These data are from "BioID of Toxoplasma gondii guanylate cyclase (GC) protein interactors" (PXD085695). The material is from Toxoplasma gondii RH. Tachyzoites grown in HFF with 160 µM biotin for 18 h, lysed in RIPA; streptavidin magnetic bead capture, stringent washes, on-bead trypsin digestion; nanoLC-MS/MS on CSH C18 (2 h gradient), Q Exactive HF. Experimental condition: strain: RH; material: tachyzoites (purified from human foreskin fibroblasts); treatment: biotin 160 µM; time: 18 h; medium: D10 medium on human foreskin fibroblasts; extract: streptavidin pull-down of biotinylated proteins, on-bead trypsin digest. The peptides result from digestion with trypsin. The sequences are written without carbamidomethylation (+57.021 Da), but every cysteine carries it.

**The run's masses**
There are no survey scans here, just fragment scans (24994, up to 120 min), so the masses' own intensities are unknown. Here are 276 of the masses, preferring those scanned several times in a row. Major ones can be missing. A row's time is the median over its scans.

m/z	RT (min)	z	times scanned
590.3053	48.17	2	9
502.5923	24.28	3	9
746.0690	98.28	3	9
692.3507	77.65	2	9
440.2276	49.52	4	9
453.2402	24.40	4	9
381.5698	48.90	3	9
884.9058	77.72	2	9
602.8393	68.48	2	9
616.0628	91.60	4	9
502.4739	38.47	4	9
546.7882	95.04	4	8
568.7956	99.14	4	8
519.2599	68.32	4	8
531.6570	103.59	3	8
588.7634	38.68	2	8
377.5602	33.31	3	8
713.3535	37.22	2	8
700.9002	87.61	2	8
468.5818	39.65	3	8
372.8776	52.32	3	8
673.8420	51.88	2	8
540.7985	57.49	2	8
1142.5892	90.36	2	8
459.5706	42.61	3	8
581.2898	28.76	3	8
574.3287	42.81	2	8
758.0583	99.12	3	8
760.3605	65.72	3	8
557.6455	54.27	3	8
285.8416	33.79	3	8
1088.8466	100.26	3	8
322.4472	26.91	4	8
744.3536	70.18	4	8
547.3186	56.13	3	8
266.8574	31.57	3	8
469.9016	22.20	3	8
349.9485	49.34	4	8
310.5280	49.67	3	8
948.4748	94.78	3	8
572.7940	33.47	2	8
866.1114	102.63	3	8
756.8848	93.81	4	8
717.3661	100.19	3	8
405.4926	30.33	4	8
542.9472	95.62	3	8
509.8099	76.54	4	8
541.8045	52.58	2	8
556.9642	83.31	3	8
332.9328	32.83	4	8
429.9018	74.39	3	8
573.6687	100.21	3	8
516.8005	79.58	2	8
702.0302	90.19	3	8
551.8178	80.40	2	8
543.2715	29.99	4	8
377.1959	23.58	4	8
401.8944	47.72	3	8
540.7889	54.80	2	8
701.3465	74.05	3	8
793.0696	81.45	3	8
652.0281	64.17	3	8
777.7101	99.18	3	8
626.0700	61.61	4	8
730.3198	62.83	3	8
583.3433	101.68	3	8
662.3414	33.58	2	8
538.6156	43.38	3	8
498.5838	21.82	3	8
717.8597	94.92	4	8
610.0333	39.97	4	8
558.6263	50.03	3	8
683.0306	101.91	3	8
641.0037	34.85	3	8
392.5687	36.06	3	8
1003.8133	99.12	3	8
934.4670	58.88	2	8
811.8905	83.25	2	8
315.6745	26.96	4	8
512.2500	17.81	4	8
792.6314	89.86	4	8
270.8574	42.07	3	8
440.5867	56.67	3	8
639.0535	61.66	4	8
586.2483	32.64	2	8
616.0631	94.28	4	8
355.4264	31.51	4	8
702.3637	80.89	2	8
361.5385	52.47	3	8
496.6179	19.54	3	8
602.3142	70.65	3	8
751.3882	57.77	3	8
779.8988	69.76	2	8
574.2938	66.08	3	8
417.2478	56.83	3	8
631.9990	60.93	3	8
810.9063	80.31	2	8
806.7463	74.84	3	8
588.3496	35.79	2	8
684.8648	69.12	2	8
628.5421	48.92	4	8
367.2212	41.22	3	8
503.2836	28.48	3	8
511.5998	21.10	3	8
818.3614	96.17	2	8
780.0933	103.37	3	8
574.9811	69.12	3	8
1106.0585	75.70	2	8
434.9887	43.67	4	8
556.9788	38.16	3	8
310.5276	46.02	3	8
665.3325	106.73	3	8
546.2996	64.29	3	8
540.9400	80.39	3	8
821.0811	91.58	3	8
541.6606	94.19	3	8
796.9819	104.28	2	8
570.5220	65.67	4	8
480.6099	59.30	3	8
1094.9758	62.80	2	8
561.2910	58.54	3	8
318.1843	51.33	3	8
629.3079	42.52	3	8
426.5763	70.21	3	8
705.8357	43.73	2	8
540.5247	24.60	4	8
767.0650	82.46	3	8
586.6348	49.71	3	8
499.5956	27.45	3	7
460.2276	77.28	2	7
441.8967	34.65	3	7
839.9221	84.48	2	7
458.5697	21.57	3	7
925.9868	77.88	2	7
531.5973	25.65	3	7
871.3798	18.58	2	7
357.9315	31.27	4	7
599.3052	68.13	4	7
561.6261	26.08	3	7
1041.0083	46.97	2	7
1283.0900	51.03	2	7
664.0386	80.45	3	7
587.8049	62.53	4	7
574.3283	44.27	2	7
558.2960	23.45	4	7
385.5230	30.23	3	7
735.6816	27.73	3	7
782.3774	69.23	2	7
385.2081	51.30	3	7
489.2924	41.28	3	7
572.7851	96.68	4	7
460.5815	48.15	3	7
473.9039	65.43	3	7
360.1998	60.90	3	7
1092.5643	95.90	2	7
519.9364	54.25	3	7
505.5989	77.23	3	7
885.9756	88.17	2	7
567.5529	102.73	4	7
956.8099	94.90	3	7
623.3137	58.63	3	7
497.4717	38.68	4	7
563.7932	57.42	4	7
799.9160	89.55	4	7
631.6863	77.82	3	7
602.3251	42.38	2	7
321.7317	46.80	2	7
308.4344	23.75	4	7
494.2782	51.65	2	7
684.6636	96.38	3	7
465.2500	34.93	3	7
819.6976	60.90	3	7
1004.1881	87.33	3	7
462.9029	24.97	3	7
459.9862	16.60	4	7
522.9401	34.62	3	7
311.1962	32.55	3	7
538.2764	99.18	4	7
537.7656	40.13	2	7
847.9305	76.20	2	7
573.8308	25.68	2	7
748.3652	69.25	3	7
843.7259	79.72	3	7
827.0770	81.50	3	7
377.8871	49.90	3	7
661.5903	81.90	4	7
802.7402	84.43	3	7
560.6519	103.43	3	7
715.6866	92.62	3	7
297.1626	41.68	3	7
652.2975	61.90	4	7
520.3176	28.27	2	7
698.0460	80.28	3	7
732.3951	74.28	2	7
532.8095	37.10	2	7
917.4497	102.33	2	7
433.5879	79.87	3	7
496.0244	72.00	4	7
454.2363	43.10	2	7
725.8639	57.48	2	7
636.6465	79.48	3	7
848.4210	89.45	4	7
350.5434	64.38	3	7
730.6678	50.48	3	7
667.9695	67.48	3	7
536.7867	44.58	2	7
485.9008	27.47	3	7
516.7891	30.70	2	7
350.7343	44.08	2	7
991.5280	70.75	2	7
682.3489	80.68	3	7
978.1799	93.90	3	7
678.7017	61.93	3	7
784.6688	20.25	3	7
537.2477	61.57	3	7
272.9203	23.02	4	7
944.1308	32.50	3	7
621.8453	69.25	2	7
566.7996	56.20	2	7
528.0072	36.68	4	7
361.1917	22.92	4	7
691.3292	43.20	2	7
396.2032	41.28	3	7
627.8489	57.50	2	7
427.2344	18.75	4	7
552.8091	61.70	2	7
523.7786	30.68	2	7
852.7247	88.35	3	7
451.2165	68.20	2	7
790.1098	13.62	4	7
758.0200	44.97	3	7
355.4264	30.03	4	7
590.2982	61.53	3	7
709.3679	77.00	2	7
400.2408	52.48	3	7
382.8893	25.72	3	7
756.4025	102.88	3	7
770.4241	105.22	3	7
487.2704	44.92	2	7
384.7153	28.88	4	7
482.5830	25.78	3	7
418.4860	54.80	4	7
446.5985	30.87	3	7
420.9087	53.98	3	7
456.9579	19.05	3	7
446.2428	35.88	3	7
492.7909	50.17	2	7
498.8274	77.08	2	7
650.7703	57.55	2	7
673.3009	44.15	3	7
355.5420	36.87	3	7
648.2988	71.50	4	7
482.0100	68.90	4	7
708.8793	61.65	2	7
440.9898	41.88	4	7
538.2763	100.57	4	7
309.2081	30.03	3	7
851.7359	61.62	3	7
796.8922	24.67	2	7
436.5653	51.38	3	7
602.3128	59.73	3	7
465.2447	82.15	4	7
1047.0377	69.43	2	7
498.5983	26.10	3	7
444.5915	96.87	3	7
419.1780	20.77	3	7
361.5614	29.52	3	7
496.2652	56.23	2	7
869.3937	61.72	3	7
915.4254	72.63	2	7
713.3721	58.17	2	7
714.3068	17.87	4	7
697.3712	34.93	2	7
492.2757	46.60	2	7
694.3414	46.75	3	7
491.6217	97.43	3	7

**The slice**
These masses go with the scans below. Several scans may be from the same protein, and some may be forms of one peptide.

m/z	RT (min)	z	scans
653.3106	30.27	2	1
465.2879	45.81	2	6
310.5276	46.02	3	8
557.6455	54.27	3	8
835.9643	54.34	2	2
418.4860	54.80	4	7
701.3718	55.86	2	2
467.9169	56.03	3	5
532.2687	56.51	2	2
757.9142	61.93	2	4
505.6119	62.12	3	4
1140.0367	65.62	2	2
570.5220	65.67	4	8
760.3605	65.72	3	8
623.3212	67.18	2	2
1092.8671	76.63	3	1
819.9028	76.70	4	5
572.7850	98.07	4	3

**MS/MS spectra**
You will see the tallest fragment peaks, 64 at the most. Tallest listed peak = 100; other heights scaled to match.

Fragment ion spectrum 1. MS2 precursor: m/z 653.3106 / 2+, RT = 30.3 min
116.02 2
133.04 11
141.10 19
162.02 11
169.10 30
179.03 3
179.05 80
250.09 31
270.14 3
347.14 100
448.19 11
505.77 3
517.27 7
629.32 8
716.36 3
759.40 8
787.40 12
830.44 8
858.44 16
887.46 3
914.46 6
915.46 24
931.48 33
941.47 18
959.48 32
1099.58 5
Interpreted peaks: y1 179.05, y2 250.09, y3 347.14, y4 448.19, b5 629.32, b6 716.36, b7 787.40, b8 858.44, b9 959.48, b9-18 941.47, a7 759.40, a8 830.44, a9 931.48, internal PA-28 141.10, internal PA 169.10, internal ATP 270.14, immonium C(cam) 133.04
Peptide: RETLESAATPAC (high, 99%)
Source protein: Acetyl-CoA carboxylase ACC1 (TGRH88_000360, A0A7J6KFZ0)

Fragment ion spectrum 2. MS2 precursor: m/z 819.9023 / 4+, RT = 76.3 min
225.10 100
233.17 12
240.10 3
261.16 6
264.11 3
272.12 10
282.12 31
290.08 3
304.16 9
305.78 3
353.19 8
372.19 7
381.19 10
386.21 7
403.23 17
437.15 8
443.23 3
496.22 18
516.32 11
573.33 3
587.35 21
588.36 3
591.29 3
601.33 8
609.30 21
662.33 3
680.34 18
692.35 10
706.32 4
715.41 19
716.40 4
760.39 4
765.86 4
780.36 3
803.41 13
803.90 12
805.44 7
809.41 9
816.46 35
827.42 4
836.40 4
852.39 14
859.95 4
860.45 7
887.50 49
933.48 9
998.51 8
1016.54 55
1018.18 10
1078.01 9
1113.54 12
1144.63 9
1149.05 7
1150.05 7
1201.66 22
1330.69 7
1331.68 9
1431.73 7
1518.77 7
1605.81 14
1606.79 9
Interpreted peaks: y2 304.16, y3 403.23, y4 516.32, y5 587.35, y6 715.41, y7 816.46, y8 887.50, y9 1016.54, y10 1144.63, y11 1201.66, y11^2+ 601.33, y12 1330.69, y13 1431.73, y14 1518.77, y15 1605.81, y15^2+ 803.41, y16^2+ 859.95, y17^2+ 933.48, y19^2+ 1078.01, y20^2+ 1113.54, y21^2+ 1149.05, y29^3+ 1018.18, b2 225.10, b3 282.12, b4 381.19, b5 496.22, b6 609.30, b7 680.34, b9 852.39, b14^2+ 706.32, b16^2+ 836.40, y3-17 386.21, y9-18 998.51, b3-18 264.11, b6-18 591.29, b7-18 662.33, a4 353.19, internal FL-28 233.17, internal FL 261.16, internal GVD 272.12, internal CE 290.08, internal AGDK 372.19, internal CEF 437.15, y16^2+ 13C 860.45, y12 13C 1331.68
Peptide: SHGVDIAGDKAACEFLSSTEGKEATQAIVER (high, 99%)
Source protein: Acetyl-CoA carboxylase ACC1 (TGRH88_000360, A0A7J6KFZ0)

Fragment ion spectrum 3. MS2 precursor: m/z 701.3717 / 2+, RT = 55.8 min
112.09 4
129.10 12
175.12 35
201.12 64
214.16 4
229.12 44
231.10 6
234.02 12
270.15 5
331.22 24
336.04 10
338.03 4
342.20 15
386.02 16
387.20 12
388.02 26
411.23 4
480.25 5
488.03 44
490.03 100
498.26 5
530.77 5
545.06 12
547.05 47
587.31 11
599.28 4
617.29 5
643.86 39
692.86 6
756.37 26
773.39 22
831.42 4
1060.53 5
Interpreted peaks: y1 175.12, y2 331.22, y6 773.39, y6^2+ 387.20, y9 1060.53, y9^2+ 530.77, y10^2+ 587.31, y11^2+ 643.86, b2 229.12, b3 342.20, y6-17 756.37, b4-18 411.23, b5-18 498.26, a2 201.12, parent-17^2+ 692.86, internal PESER 599.28, immonium R-17 112.09
Peptide: DILSSLPESERR (high, 99%)
Source protein: Acetyl-CoA carboxylase ACC1 (TGRH88_000360, A0A7J6KFZ0)

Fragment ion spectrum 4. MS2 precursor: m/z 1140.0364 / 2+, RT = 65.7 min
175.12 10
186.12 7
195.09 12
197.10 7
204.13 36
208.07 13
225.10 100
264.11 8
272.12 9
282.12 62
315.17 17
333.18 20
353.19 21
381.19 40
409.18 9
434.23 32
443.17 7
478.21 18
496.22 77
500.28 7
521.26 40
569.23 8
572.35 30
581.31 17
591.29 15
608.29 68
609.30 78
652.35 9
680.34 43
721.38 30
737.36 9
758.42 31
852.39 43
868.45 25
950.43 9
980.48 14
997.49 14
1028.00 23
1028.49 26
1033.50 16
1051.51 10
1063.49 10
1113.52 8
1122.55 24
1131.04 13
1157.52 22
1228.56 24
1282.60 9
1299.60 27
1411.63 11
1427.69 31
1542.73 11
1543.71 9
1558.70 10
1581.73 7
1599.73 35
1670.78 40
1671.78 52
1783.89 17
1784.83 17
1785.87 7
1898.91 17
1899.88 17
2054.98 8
Against scan 2, the neutral mass is about 997.52 Da lighter. Recurring here: scan 2's b2, b3, b4, b5, b6, b7 and b9. Moved by the same mass: that scan's y11 to 204.13 (y2 here), y12 to 333.18 (y3 here), y14 to 521.26 (y5 here), y15 to 608.29 (y6 here).
Interpreted peaks: y2 204.13, y3 333.18, y4 434.23, y5 521.26, y6 608.29, y7 721.38, y8 868.45, y9 997.49, y10 1157.52, y11 1228.56, y12 1299.60, y13 1427.69, y14 1542.73, y15 1599.73, y16 1670.78, y18 1898.91, y20 2054.98, y20^2+ 1028.00, b2 225.10, b3 282.12, b4 381.19, b5 496.22, b6 609.30, b7 680.34, b8 737.36, b9 852.39, b10 980.48, b11 1051.51, b12 1122.55, b13 1282.60, b14 1411.63, b15 1558.70, b16 1671.78, y2-18 186.12, y3-18 315.17, y15-18 1581.73, b3-18 264.11, b5-18 478.21, b6-18 591.29, b11-18 1033.50, a2 197.10, a4 353.19, a6 581.31, a7 652.35, parent-18^2+ 1131.04, internal HG 195.09, internal GVD 272.12, internal HGVD 409.18
Peptide: SHGVDIAGDKAACEFLSSTEGK (high, 99%)
Source protein: Acetyl-CoA carboxylase ACC1 (TGRH88_000360, A0A7J6KFZ0)

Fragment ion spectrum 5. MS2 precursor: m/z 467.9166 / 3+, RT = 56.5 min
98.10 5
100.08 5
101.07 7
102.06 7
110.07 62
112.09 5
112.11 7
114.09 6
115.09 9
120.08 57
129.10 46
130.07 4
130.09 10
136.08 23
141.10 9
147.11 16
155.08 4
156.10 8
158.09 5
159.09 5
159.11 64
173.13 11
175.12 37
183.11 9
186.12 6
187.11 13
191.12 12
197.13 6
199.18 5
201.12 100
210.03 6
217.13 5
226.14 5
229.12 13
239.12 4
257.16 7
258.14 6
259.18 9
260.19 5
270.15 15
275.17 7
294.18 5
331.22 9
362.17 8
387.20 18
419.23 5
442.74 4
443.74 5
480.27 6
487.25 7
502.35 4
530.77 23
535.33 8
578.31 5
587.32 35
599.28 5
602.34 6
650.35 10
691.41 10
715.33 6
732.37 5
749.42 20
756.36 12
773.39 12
The same neutral mass as scan 3, in a different charge state. The peaks in common include scan 3's b2, y1, y2, y6, y6^2+, y9^2+ and y10^2+.
Interpreted peaks: y1 175.12, y2 331.22, y6 773.39, y6^2+ 387.20, y7^2+ 443.74, y9^2+ 530.77, y10^2+ 587.32, b2 229.12, y1-17 158.09, y6-17 756.36, y10-18^2+ 578.31, a2 201.12, internal PESER 599.28, immonium E 102.06, immonium R-17 112.09
Peptide: DILSSLPESERR (high, 99%)
Source protein: Acetyl-CoA carboxylase ACC1 (TGRH88_000360, A0A7J6KFZ0)

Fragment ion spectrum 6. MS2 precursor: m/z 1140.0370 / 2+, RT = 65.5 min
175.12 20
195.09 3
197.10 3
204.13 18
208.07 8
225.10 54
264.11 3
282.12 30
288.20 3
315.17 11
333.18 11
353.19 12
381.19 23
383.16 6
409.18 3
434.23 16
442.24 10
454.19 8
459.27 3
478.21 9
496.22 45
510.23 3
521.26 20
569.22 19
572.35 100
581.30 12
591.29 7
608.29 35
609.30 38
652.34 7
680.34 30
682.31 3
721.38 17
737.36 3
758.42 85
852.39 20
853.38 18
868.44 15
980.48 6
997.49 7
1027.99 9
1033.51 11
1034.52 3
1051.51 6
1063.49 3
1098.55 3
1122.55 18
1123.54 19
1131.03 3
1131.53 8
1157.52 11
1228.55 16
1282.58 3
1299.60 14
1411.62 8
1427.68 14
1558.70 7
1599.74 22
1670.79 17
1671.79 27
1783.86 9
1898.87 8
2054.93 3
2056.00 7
Same precursor as scan 4 and at about the same time. Shared peaks include that scan's y10, y11, y12, y13, y15, y16, y18 and y20^2+.
Interpreted peaks: y2 204.13, y3 333.18, y4 434.23, y5 521.26, y6 608.29, y7 721.38, y8 868.44, y9 997.49, y10 1157.52, y11 1228.55, y12 1299.60, y13 1427.68, y15 1599.74, y16 1670.79, y17 1783.86, y18 1898.87, y20^2+ 1027.99, b2 225.10, b3 282.12, b4 381.19, b5 496.22, b6 609.30, b7 680.34, b8 737.36, b9 852.39, b10 980.48, b11 1051.51, b12 1122.55, b13 1282.58, b14 1411.62, b15 1558.70, b16 1671.79, y3-18 315.17, b3-18 264.11, b5-18 478.21, b6-18 591.29, b11-18 1033.51, a2 197.10, a4 353.19, a6 581.30, a7 652.34, parent-18^2+ 1131.03, parent-17^2+ 1131.53, internal HG 195.09, internal HGVD 409.18
Peptide: SHGVDIAGDKAACEFLSSTEGK (high, 99%)
Source protein: Acetyl-CoA carboxylase ACC1 (TGRH88_000360, A0A7J6KFZ0)

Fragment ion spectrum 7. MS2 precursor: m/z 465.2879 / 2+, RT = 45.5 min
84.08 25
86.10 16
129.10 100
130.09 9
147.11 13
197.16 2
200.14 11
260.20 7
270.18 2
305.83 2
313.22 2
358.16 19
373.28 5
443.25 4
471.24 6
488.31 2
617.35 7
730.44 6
Interpreted peaks: y1 147.11, y2 260.20, y3 373.28, y4 488.31, y5 617.35, y6 730.44, b2 200.14, b3 313.22, y1-18 129.10, y1-17 130.09, internal IED 358.16, internal IEDL 471.24, immonium K-17 84.08, immonium L/I 86.10
Peptide: AKIEDLLK (high, 99%)
Source protein: Acetyl-CoA carboxylase ACC1 (TGRH88_000360, A0A7J6KFZ0)

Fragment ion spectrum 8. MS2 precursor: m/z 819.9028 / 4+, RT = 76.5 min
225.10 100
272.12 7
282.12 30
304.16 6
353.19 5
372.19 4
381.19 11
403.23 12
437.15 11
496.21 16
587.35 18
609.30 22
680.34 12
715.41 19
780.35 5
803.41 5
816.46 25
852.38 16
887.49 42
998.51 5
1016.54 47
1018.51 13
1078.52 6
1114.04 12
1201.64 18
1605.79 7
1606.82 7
Same precursor as scan 2 and at about the same time. Shared peaks include that scan's y5, y6, y7, y8, y9, y11, y15 and y15^2+.
Interpreted peaks: y2 304.16, y3 403.23, y5 587.35, y6 715.41, y7 816.46, y8 887.49, y9 1016.54, y11 1201.64, y15 1605.79, y15^2+ 803.41, b2 225.10, b3 282.12, b4 381.19, b5 496.21, b6 609.30, b7 680.34, b9 852.38, a4 353.19, internal GVD 272.12, internal AGDK 372.19, internal CEF 437.15
Peptide: SHGVDIAGDKAACEFLSSTEGKEATQAIVER (high, 99%)
Source protein: Acetyl-CoA carboxylase ACC1 (TGRH88_000360, A0A7J6KFZ0)

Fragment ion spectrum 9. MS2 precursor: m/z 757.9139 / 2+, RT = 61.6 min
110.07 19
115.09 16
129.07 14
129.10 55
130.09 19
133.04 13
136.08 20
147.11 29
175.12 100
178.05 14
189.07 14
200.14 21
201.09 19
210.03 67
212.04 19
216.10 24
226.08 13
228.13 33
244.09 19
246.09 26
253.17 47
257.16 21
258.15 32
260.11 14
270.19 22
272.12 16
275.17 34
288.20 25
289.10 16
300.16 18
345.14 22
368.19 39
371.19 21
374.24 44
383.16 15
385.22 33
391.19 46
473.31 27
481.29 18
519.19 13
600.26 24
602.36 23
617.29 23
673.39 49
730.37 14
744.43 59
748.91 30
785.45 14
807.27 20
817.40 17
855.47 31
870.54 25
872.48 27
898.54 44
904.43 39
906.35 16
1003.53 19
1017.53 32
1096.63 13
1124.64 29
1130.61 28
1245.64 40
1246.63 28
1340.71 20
Interpreted peaks: y1 175.12, y3 391.19, y5 617.29, y6 730.37, y7 817.40, y8 904.43, y9 1017.53, y10 1130.61, y11 1245.64, b2 270.19, b3 385.22, b7 785.45, b8 898.54, b10 1124.64, b12 1340.71, y5-17 600.26, b2-17 253.17, b3-17 368.19, a8 870.54, parent-18^2+ 748.91
Peptide: IRDILSSLPESER (high, 99%)
Source protein: Acetyl-CoA carboxylase ACC1 (TGRH88_000360, A0A7J6KFZ0)

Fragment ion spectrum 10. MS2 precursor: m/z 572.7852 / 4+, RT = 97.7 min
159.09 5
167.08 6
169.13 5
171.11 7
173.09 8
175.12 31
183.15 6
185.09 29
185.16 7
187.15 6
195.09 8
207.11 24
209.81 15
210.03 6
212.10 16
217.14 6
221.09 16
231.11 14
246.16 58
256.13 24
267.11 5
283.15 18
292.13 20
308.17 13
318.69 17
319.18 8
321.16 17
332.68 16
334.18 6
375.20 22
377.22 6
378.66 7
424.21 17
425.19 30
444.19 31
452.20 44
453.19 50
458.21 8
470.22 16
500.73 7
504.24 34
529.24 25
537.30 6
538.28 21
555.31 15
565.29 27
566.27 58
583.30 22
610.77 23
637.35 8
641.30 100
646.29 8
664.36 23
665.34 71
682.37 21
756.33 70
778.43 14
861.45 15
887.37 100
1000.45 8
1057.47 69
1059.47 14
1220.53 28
Interpreted peaks: y1 175.12, y2 246.16, y3 375.20, y4 504.24, y5 641.30, y5^2+ 321.16, y6 756.33, y6^2+ 378.66, y7 887.37, y7^2+ 444.19, y8 1000.45, y8^2+ 500.73, y9 1057.47, y9^2+ 529.24, y10 1220.53, y10^2+ 610.77, y11^2+ 646.29, b4 470.22, b5 583.30, b6 682.37, b4-18 452.20, b4-17 453.19, b5-18 565.29, b5-17 566.27, b5-18^2+ 283.15, b6-18 664.36, b6-17 665.34, b6-18^2+ 332.68, b7-17 778.43, a5 555.31, internal GI 171.11, internal TA 173.09, internal GH 195.09, internal YG 221.09, internal AYG 292.13, internal GHL 308.17
Peptide: QFGHLVLTTAYGIMDHEEAR (high, 99%)
Source protein: Ribosomal protein RPS15A (TGVEG_234450, A0A125YJX3)

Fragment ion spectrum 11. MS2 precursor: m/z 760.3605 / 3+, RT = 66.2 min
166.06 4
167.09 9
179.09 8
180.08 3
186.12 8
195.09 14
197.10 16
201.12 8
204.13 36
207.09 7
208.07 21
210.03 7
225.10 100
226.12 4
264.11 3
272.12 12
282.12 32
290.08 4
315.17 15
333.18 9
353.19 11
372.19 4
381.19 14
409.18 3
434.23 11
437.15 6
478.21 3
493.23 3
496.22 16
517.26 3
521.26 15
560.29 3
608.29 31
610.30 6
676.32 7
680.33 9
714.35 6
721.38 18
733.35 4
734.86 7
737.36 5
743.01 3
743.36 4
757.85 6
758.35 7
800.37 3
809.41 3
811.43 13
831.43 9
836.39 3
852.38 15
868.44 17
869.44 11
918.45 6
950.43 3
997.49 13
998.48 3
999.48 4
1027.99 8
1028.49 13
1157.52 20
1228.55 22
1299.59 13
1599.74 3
The same neutral mass as scan 6, in a different charge state. Recurring here: that scan's y7, y8, y9, y10, y11, y12, y15 and y20^2+.
Interpreted peaks: y2 204.13, y3 333.18, y3^2+ 167.09, y4 434.23, y5 521.26, y6 608.29, y7 721.38, y8 868.44, y9 997.49, y10 1157.52, y11 1228.55, y12 1299.59, y13^2+ 714.35, y15 1599.74, y15^2+ 800.37, y19^2+ 999.48, y20^2+ 1027.99, b2 225.10, b3 282.12, b4 381.19, b5 496.22, b7 680.33, b8 737.36, b9 852.38, b16^2+ 836.39, y2-18 186.12, y3-18 315.17, b2-18 207.09, b3-18 264.11, b5-18 478.21, b11-18^2+ 517.26, a2 197.10, a4 353.19, internal HG 195.09, internal LS 201.12, internal GVD 272.12, internal CE 290.08, internal AGDK 372.19, internal HGVD 409.18, internal CEF 437.15, y20^2+ 13C 1028.49
Peptide: SHGVDIAGDKAACEFLSSTEGK (high, 99%)
Source protein: Acetyl-CoA carboxylase ACC1 (TGRH88_000360, A0A7J6KFZ0)

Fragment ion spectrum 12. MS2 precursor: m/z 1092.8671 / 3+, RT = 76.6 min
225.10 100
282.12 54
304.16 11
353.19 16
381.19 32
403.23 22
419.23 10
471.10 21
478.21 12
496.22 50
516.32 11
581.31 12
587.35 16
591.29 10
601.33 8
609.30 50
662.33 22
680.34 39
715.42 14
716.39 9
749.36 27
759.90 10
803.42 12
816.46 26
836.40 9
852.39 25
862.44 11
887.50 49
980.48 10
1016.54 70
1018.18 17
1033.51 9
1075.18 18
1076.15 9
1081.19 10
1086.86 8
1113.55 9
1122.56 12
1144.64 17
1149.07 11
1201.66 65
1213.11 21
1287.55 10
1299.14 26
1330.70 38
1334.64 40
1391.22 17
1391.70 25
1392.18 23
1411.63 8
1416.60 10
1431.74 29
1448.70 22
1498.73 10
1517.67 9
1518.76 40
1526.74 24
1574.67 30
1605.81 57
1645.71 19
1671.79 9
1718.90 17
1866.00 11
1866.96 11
Same neutral mass as scan 2, in a different charge state and at about the same time. Shared peaks include scan 2's y12, y13, y14, y15, y15^2+, y20^2+, y21^2+ and y29^3+.
Interpreted peaks: y2 304.16, y3 403.23, y4 516.32, y5 587.35, y6 715.42, y7 816.46, y8 887.50, y9 1016.54, y10 1144.64, y11 1201.66, y11^2+ 601.33, y12 1330.70, y13 1431.74, y14 1518.76, y14^2+ 759.90, y15 1605.81, y15^2+ 803.42, y16 1718.90, y20^2+ 1113.55, y21^2+ 1149.07, y22^2+ 1213.11, y24^2+ 1299.14, y25^2+ 1334.64, y27^2+ 1448.70, y29^2+ 1526.74, y29^3+ 1018.18, b2 225.10, b3 282.12, b4 381.19, b5 496.22, b6 609.30, b7 680.34, b9 852.39, b10 980.48, b12 1122.56, b14 1411.63, b16 1671.79, b16^2+ 836.40, b5-18 478.21, b6-18 591.29, b7-18 662.33, b11-18 1033.51, a4 353.19, a6 581.31, parent-18^3+ 1086.86
Peptide: SHGVDIAGDKAACEFLSSTEGKEATQAIVER (high, 99%)
Source protein: Acetyl-CoA carboxylase ACC1 (TGRH88_000360, A0A7J6KFZ0)

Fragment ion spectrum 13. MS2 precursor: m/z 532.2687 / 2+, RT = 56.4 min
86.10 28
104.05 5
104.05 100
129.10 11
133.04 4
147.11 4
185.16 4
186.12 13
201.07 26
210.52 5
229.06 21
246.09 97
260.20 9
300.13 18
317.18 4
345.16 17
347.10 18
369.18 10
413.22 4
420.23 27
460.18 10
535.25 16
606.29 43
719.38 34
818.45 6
Interpreted peaks: y1 147.11, y2 260.20, y3 420.23, y4 535.25, y5 606.29, y6 719.38, y7 818.45, b2 246.09, b3 345.16, y1-18 129.10, b2-17 229.06, internal ADC 347.10, internal LADC 460.18, immonium L/I 86.10, immonium M 104.05, immonium C(cam) 133.04
Peptide: MNVLADCLK (high, 99%)
Source protein: Ribosomal protein RPS15A (TGVEG_234450, A0A125YJX3)

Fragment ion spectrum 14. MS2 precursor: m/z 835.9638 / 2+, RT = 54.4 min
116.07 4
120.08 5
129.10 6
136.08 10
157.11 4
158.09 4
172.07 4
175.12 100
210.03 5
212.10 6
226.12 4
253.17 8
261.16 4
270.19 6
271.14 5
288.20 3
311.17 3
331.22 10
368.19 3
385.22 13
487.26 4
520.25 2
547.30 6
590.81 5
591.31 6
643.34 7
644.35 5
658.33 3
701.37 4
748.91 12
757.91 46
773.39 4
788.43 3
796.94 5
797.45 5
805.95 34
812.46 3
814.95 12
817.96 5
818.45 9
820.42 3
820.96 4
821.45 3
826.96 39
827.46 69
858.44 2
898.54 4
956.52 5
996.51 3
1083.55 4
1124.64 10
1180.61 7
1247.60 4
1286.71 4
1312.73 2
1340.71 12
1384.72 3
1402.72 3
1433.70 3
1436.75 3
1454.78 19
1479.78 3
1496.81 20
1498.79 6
Against scan 9, the neutral mass is about 156.10 Da heavier. The peaks in common include scan 9's b2, b3, b8, b10, b12 and y1. Shifted by that mass: that scan's y3 to 547.30 (y4 here), y5 to 773.39 (y6 here), y10 to 1286.71 (y11 here).
Interpreted peaks: y1 175.12, y2 331.22, y4 547.30, y6 773.39, y11 1286.71, y12^2+ 701.37, b2 270.19, b3 385.22, b8 898.54, b10 1124.64, b12 1340.71, b13 1496.81, b13^2+ 748.91, y1-18 157.11, y1-17 158.09, y5-18 658.33, y12-17 1384.72, b2-17 253.17, b3-17 368.19, b13-17 1479.78, parent-18^2+ 826.96, parent-17^2+ 827.46
Peptide: IRDILSSLPESERR (high, 99%)
Source protein: Acetyl-CoA carboxylase ACC1 (TGRH88_000360, A0A7J6KFZ0)

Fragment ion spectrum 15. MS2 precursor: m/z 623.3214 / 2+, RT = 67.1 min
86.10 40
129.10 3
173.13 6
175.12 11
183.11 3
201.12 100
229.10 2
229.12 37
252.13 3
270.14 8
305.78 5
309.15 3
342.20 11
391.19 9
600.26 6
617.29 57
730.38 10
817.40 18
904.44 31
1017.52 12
Against scan 5, this peptide measures about 156.10 Da lighter. Shared peaks include that scan's b2 and y1. Shifted by that mass, divided by the ion's charge: scan 5's y6 to 617.29 (y5 here), y6^2+ to 309.15 (y5^2+ here).
Interpreted peaks: y1 175.12, y3 391.19, y5 617.29, y5^2+ 309.15, y6 730.38, y7 817.40, y8 904.44, y9 1017.52, b2 229.12, b3 342.20, y5-17 600.26, a2 201.12, immonium L/I 86.10
Peptide: DILSSLPESER (high, 99%)
Source protein: Acetyl-CoA carboxylase ACC1 (TGRH88_000360, A0A7J6KFZ0)

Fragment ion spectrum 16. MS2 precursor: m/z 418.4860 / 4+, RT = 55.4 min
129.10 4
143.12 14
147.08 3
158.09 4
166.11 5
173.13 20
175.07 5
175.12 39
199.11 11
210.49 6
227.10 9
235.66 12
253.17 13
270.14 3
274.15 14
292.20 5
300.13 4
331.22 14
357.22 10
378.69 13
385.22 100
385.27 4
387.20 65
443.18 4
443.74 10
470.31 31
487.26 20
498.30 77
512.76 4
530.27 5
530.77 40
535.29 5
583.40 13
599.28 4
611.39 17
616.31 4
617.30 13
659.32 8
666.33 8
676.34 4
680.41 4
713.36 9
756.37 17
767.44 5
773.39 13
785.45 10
The same neutral mass as scan 14, in a different charge state. Recurring here: scan 14's b3, y1, y2 and y6.
Interpreted peaks: y1 175.12, y2 331.22, y2^2+ 166.11, y4^2+ 274.15, y5 676.34, y6 773.39, y6^2+ 387.20, y7^2+ 443.74, y8^2+ 487.26, y9^2+ 530.77, b3 385.22, b4 498.30, b5 611.39, b7 785.45, y1-17 158.09, y4-17 530.27, y5-17 659.32, y6-17 756.37, y6-17^2+ 378.69, b2-17 253.17, b6-18 680.41, b7-18 767.44, a3 357.22, a4 470.31, a5 583.40, internal SS-28 147.08, internal SS 175.07, internal PE-28 199.11, internal PE 227.10, internal PESE 443.18, internal PESER 599.28
Peptide: IRDILSSLPESERR (high, 99%)
Source protein: Acetyl-CoA carboxylase ACC1 (TGRH88_000360, A0A7J6KFZ0)

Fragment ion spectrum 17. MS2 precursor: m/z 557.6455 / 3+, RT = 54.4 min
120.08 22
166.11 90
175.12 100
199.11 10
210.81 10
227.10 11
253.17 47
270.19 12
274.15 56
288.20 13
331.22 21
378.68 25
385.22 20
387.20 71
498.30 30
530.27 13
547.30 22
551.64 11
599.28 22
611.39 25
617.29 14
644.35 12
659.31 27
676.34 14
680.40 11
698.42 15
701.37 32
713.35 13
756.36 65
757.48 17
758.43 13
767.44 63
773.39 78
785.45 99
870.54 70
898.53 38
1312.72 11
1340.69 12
The same neutral mass as scan 16, at another charge. Recurring here: scan 16's b7, y1, y2, y2^2+, y4^2+, y5, y6 and y6^2+.
Interpreted peaks: y1 175.12, y2 331.22, y2^2+ 166.11, y4 547.30, y4^2+ 274.15, y5 676.34, y6 773.39, y6^2+ 387.20, y12^2+ 701.37, b2 270.19, b3 385.22, b4 498.30, b5 611.39, b6 698.42, b7 785.45, b8 898.53, b12 1340.69, y4-17 530.27, y5-17 659.31, y6-17 756.36, y6-17^2+ 378.68, b2-17 253.17, b6-18 680.40, b7-18 767.44, a8 870.54, parent-18^3+ 551.64, internal PE-28 199.11, internal PE 227.10, internal PESER 599.28
Peptide: IRDILSSLPESERR (high, 99%)
Source protein: Acetyl-CoA carboxylase ACC1 (TGRH88_000360, A0A7J6KFZ0)

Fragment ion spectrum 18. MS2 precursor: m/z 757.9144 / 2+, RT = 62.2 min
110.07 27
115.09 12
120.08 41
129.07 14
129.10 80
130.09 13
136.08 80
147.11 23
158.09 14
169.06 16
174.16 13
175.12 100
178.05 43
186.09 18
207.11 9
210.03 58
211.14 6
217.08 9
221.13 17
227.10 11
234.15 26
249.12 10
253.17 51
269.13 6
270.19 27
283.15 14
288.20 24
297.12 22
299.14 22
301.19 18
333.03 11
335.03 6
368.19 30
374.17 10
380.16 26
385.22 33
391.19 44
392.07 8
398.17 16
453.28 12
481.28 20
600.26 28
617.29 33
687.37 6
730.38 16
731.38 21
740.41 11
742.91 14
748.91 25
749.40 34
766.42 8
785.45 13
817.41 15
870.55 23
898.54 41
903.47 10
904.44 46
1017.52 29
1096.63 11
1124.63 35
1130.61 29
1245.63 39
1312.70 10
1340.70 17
Same precursor as scan 9. The peaks in common include that scan's y3, y5, y6, y7, y8, y9, y10 and y11.
Interpreted peaks: y1 175.12, y3 391.19, y5 617.29, y6 730.38, y7 817.41, y8 904.44, y9 1017.52, y10 1130.61, y11 1245.63, b2 270.19, b3 385.22, b7 785.45, b8 898.54, b10 1124.63, b12 1340.70, y1-17 158.09, y3-17 374.17, y5-17 600.26, b2-17 253.17, b3-17 368.19, b4-17 481.28, a8 870.55, a12 1312.70, parent-18^2+ 748.91, parent-17^2+ 749.40, internal LP 211.14, internal ES 217.08, internal PE 227.10
Peptide: IRDILSSLPESER (high, 99%)
Source protein: Acetyl-CoA carboxylase ACC1 (TGRH88_000360, A0A7J6KFZ0)

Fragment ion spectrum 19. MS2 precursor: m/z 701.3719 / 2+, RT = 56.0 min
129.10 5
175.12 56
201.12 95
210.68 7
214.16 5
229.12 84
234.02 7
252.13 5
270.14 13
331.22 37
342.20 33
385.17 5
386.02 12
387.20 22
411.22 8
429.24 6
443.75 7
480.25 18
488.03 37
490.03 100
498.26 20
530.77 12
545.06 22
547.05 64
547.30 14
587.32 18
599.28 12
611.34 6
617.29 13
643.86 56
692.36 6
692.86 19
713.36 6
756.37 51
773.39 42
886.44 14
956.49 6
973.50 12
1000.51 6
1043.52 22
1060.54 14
The same precursor as scan 3 and at about the same time. Recurring here: that scan's y1, y2, y6, y6^2+, y9, y9^2+, y10^2+ and y11^2+.
Interpreted peaks: y1 175.12, y2 331.22, y4 547.30, y6 773.39, y6^2+ 387.20, y7^2+ 443.75, y8 973.50, y9 1060.54, y9^2+ 530.77, y10^2+ 587.32, y11^2+ 643.86, b2 229.12, b3 342.20, b4 429.24, y6-17 756.37, y8-17 956.49, y9-17 1043.52, b4-18 411.22, b5-18 498.26, b6-18 611.34, a2 201.12, parent-18^2+ 692.36, parent-17^2+ 692.86, internal PESER 599.28
Peptide: DILSSLPESERR (high, 99%)
Source protein: Acetyl-CoA carboxylase ACC1 (TGRH88_000360, A0A7J6KFZ0)

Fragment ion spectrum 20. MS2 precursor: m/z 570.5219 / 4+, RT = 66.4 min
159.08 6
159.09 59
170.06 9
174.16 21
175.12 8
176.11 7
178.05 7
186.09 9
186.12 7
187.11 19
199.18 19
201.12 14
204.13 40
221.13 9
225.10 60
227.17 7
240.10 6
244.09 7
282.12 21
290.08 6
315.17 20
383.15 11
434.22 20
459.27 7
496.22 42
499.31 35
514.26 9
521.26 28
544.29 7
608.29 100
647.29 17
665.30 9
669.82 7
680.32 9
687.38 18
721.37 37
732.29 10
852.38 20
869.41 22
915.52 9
The same neutral mass as scan 4, at another charge. Recurring here: scan 4's b3, b5, b9, y2, y4, y5, y6 and y7.
Interpreted peaks: y2 204.13, y4 434.22, y5 521.26, y6 608.29, y7 721.37, b2 225.10, b3 282.12, b5 496.22, b9 852.38, y2-18 186.12, y2-17 187.11, y3-18 315.17, internal LS 201.12, internal AGD 244.09, internal CE 290.08
Peptide: SHGVDIAGDKAACEFLSSTEGK (fairly high, 90%)
Source protein: Acetyl-CoA carboxylase ACC1 (TGRH88_000360, A0A7J6KFZ0)

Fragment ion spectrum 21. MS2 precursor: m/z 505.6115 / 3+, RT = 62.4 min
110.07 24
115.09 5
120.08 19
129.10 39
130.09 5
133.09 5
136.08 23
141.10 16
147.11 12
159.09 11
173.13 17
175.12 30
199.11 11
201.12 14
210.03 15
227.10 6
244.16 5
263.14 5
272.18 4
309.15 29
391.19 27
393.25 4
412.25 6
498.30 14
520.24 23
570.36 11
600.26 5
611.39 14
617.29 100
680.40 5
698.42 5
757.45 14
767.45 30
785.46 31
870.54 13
Same neutral mass as scan 9, in a different charge state. The peaks in common include scan 9's b7, y1, y3 and y5.
Interpreted peaks: y1 175.12, y3 391.19, y4 520.24, y5 617.29, y5^2+ 309.15, b4 498.30, b5 611.39, b6 698.42, b7 785.46, y5-17 600.26, b7-18 767.45, a7 757.45, internal LS-28 173.13, internal PE-28 199.11, internal LS 201.12, internal PE 227.10
Peptide: IRDILSSLPESER (high, 99%)
Source protein: Acetyl-CoA carboxylase ACC1 (TGRH88_000360, A0A7J6KFZ0)

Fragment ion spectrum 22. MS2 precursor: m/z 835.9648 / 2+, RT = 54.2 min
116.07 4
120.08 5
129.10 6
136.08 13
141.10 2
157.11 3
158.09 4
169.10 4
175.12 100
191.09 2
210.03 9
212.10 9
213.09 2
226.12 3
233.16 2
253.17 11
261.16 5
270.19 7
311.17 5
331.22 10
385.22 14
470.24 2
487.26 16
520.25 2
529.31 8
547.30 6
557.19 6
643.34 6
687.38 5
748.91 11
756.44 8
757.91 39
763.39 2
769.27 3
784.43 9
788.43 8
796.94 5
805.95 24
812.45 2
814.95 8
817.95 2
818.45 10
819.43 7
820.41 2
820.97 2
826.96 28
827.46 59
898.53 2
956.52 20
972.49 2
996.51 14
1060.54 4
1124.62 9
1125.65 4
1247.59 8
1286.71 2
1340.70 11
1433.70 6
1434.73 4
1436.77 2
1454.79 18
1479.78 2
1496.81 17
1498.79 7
Same neutral mass as scan 16, at another charge. Shared peaks include scan 16's b3, y1, y2 and y8^2+.
Interpreted peaks: y1 175.12, y2 331.22, y4 547.30, y8^2+ 487.26, y9 1060.54, y11 1286.71, b2 270.19, b3 385.22, b8 898.53, b10 1124.62, b12 1340.70, b13 1496.81, b13^2+ 748.91, y1-18 157.11, y1-17 158.09, b2-17 253.17, b13-17 1479.78, parent-18^2+ 826.96, parent-17^2+ 827.46
Peptide: IRDILSSLPESERR (high, 99%)
Source protein: Acetyl-CoA carboxylase ACC1 (TGRH88_000360, A0A7J6KFZ0)

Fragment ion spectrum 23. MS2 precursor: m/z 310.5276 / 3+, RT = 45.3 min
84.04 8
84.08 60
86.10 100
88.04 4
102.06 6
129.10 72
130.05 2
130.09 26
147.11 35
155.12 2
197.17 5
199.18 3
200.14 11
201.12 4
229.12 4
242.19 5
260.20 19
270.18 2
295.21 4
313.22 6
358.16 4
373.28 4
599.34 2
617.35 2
The same neutral mass as scan 7, in a different charge state and at about the same time. Shared peaks include that scan's b2, b3, y1, y2, y3 and y5.
Interpreted peaks: y1 147.11, y2 260.20, y3 373.28, y5 617.35, b2 200.14, b3 313.22, y1-18 129.10, y1-17 130.09, y2-18 242.19, y5-18 599.34, b3-18 295.21, internal DL-28 201.12, internal DL 229.12, internal IED 358.16, immonium E-18 84.04, immonium K-17 84.08, immonium L/I 86.10, immonium D 88.04, immonium E 102.06
Peptide: AKIEDLLK (high, 99%)
Source protein: Acetyl-CoA carboxylase ACC1 (TGRH88_000360, A0A7J6KFZ0)

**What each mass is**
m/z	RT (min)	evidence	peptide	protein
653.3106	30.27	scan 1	RETLESAATPAC	Acetyl-CoA carboxylase ACC1 (A0A7J6KFZ0)
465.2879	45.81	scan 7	AKIEDLLK	Acetyl-CoA carboxylase ACC1 (A0A7J6KFZ0)
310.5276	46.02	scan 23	AKIEDLLK	Acetyl-CoA carboxylase ACC1 (A0A7J6KFZ0)
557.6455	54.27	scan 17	IRDILSSLPESERR	Acetyl-CoA carboxylase ACC1 (A0A7J6KFZ0)
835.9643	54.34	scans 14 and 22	IRDILSSLPESERR	Acetyl-CoA carboxylase ACC1 (A0A7J6KFZ0)
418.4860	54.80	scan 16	IRDILSSLPESERR	Acetyl-CoA carboxylase ACC1 (A0A7J6KFZ0)
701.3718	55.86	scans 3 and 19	DILSSLPESERR	Acetyl-CoA carboxylase ACC1 (A0A7J6KFZ0)
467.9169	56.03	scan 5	DILSSLPESERR	Acetyl-CoA carboxylase ACC1 (A0A7J6KFZ0)
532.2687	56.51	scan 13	MNVLADCLK	Ribosomal protein RPS15A (A0A125YJX3)
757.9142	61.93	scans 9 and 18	IRDILSSLPESER	Acetyl-CoA carboxylase ACC1 (A0A7J6KFZ0)
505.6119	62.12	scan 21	IRDILSSLPESER	Acetyl-CoA carboxylase ACC1 (A0A7J6KFZ0)
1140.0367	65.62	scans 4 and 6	SHGVDIAGDKAACEFLSSTEGK	Acetyl-CoA carboxylase ACC1 (A0A7J6KFZ0)
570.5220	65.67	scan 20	SHGVDIAGDKAACEFLSSTEGK	Acetyl-CoA carboxylase ACC1 (A0A7J6KFZ0)
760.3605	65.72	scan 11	SHGVDIAGDKAACEFLSSTEGK	Acetyl-CoA carboxylase ACC1 (A0A7J6KFZ0)
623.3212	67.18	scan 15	DILSSLPESER	Acetyl-CoA carboxylase ACC1 (A0A7J6KFZ0)
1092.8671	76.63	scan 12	SHGVDIAGDKAACEFLSSTEGKEATQAIVER	Acetyl-CoA carboxylase ACC1 (A0A7J6KFZ0)
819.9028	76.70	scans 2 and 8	SHGVDIAGDKAACEFLSSTEGKEATQAIVER	Acetyl-CoA carboxylase ACC1 (A0A7J6KFZ0)
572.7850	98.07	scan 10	QFGHLVLTTAYGIMDHEEAR	Ribosomal protein RPS15A (A0A125YJX3)

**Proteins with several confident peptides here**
- Scans 1, 2, 3, 4, 5, 6, 7, 8, 9, 11, 12, 14, 15, 16, 17, 18, 19, 20, 21, 22 and 23: 8 peptides of Acetyl-CoA carboxylase ACC1 (TGRH88_000360, A0A7J6KFZ0). These scans cover residues 2528-2566 and 2576-2600 of its 2600 residues.
- Scans 10 and 13: 2 peptides of Ribosomal protein RPS15A (TGVEG_234450, A0A125YJX3). These scans cover residues 105-113 and 199-218 of its 231 residues.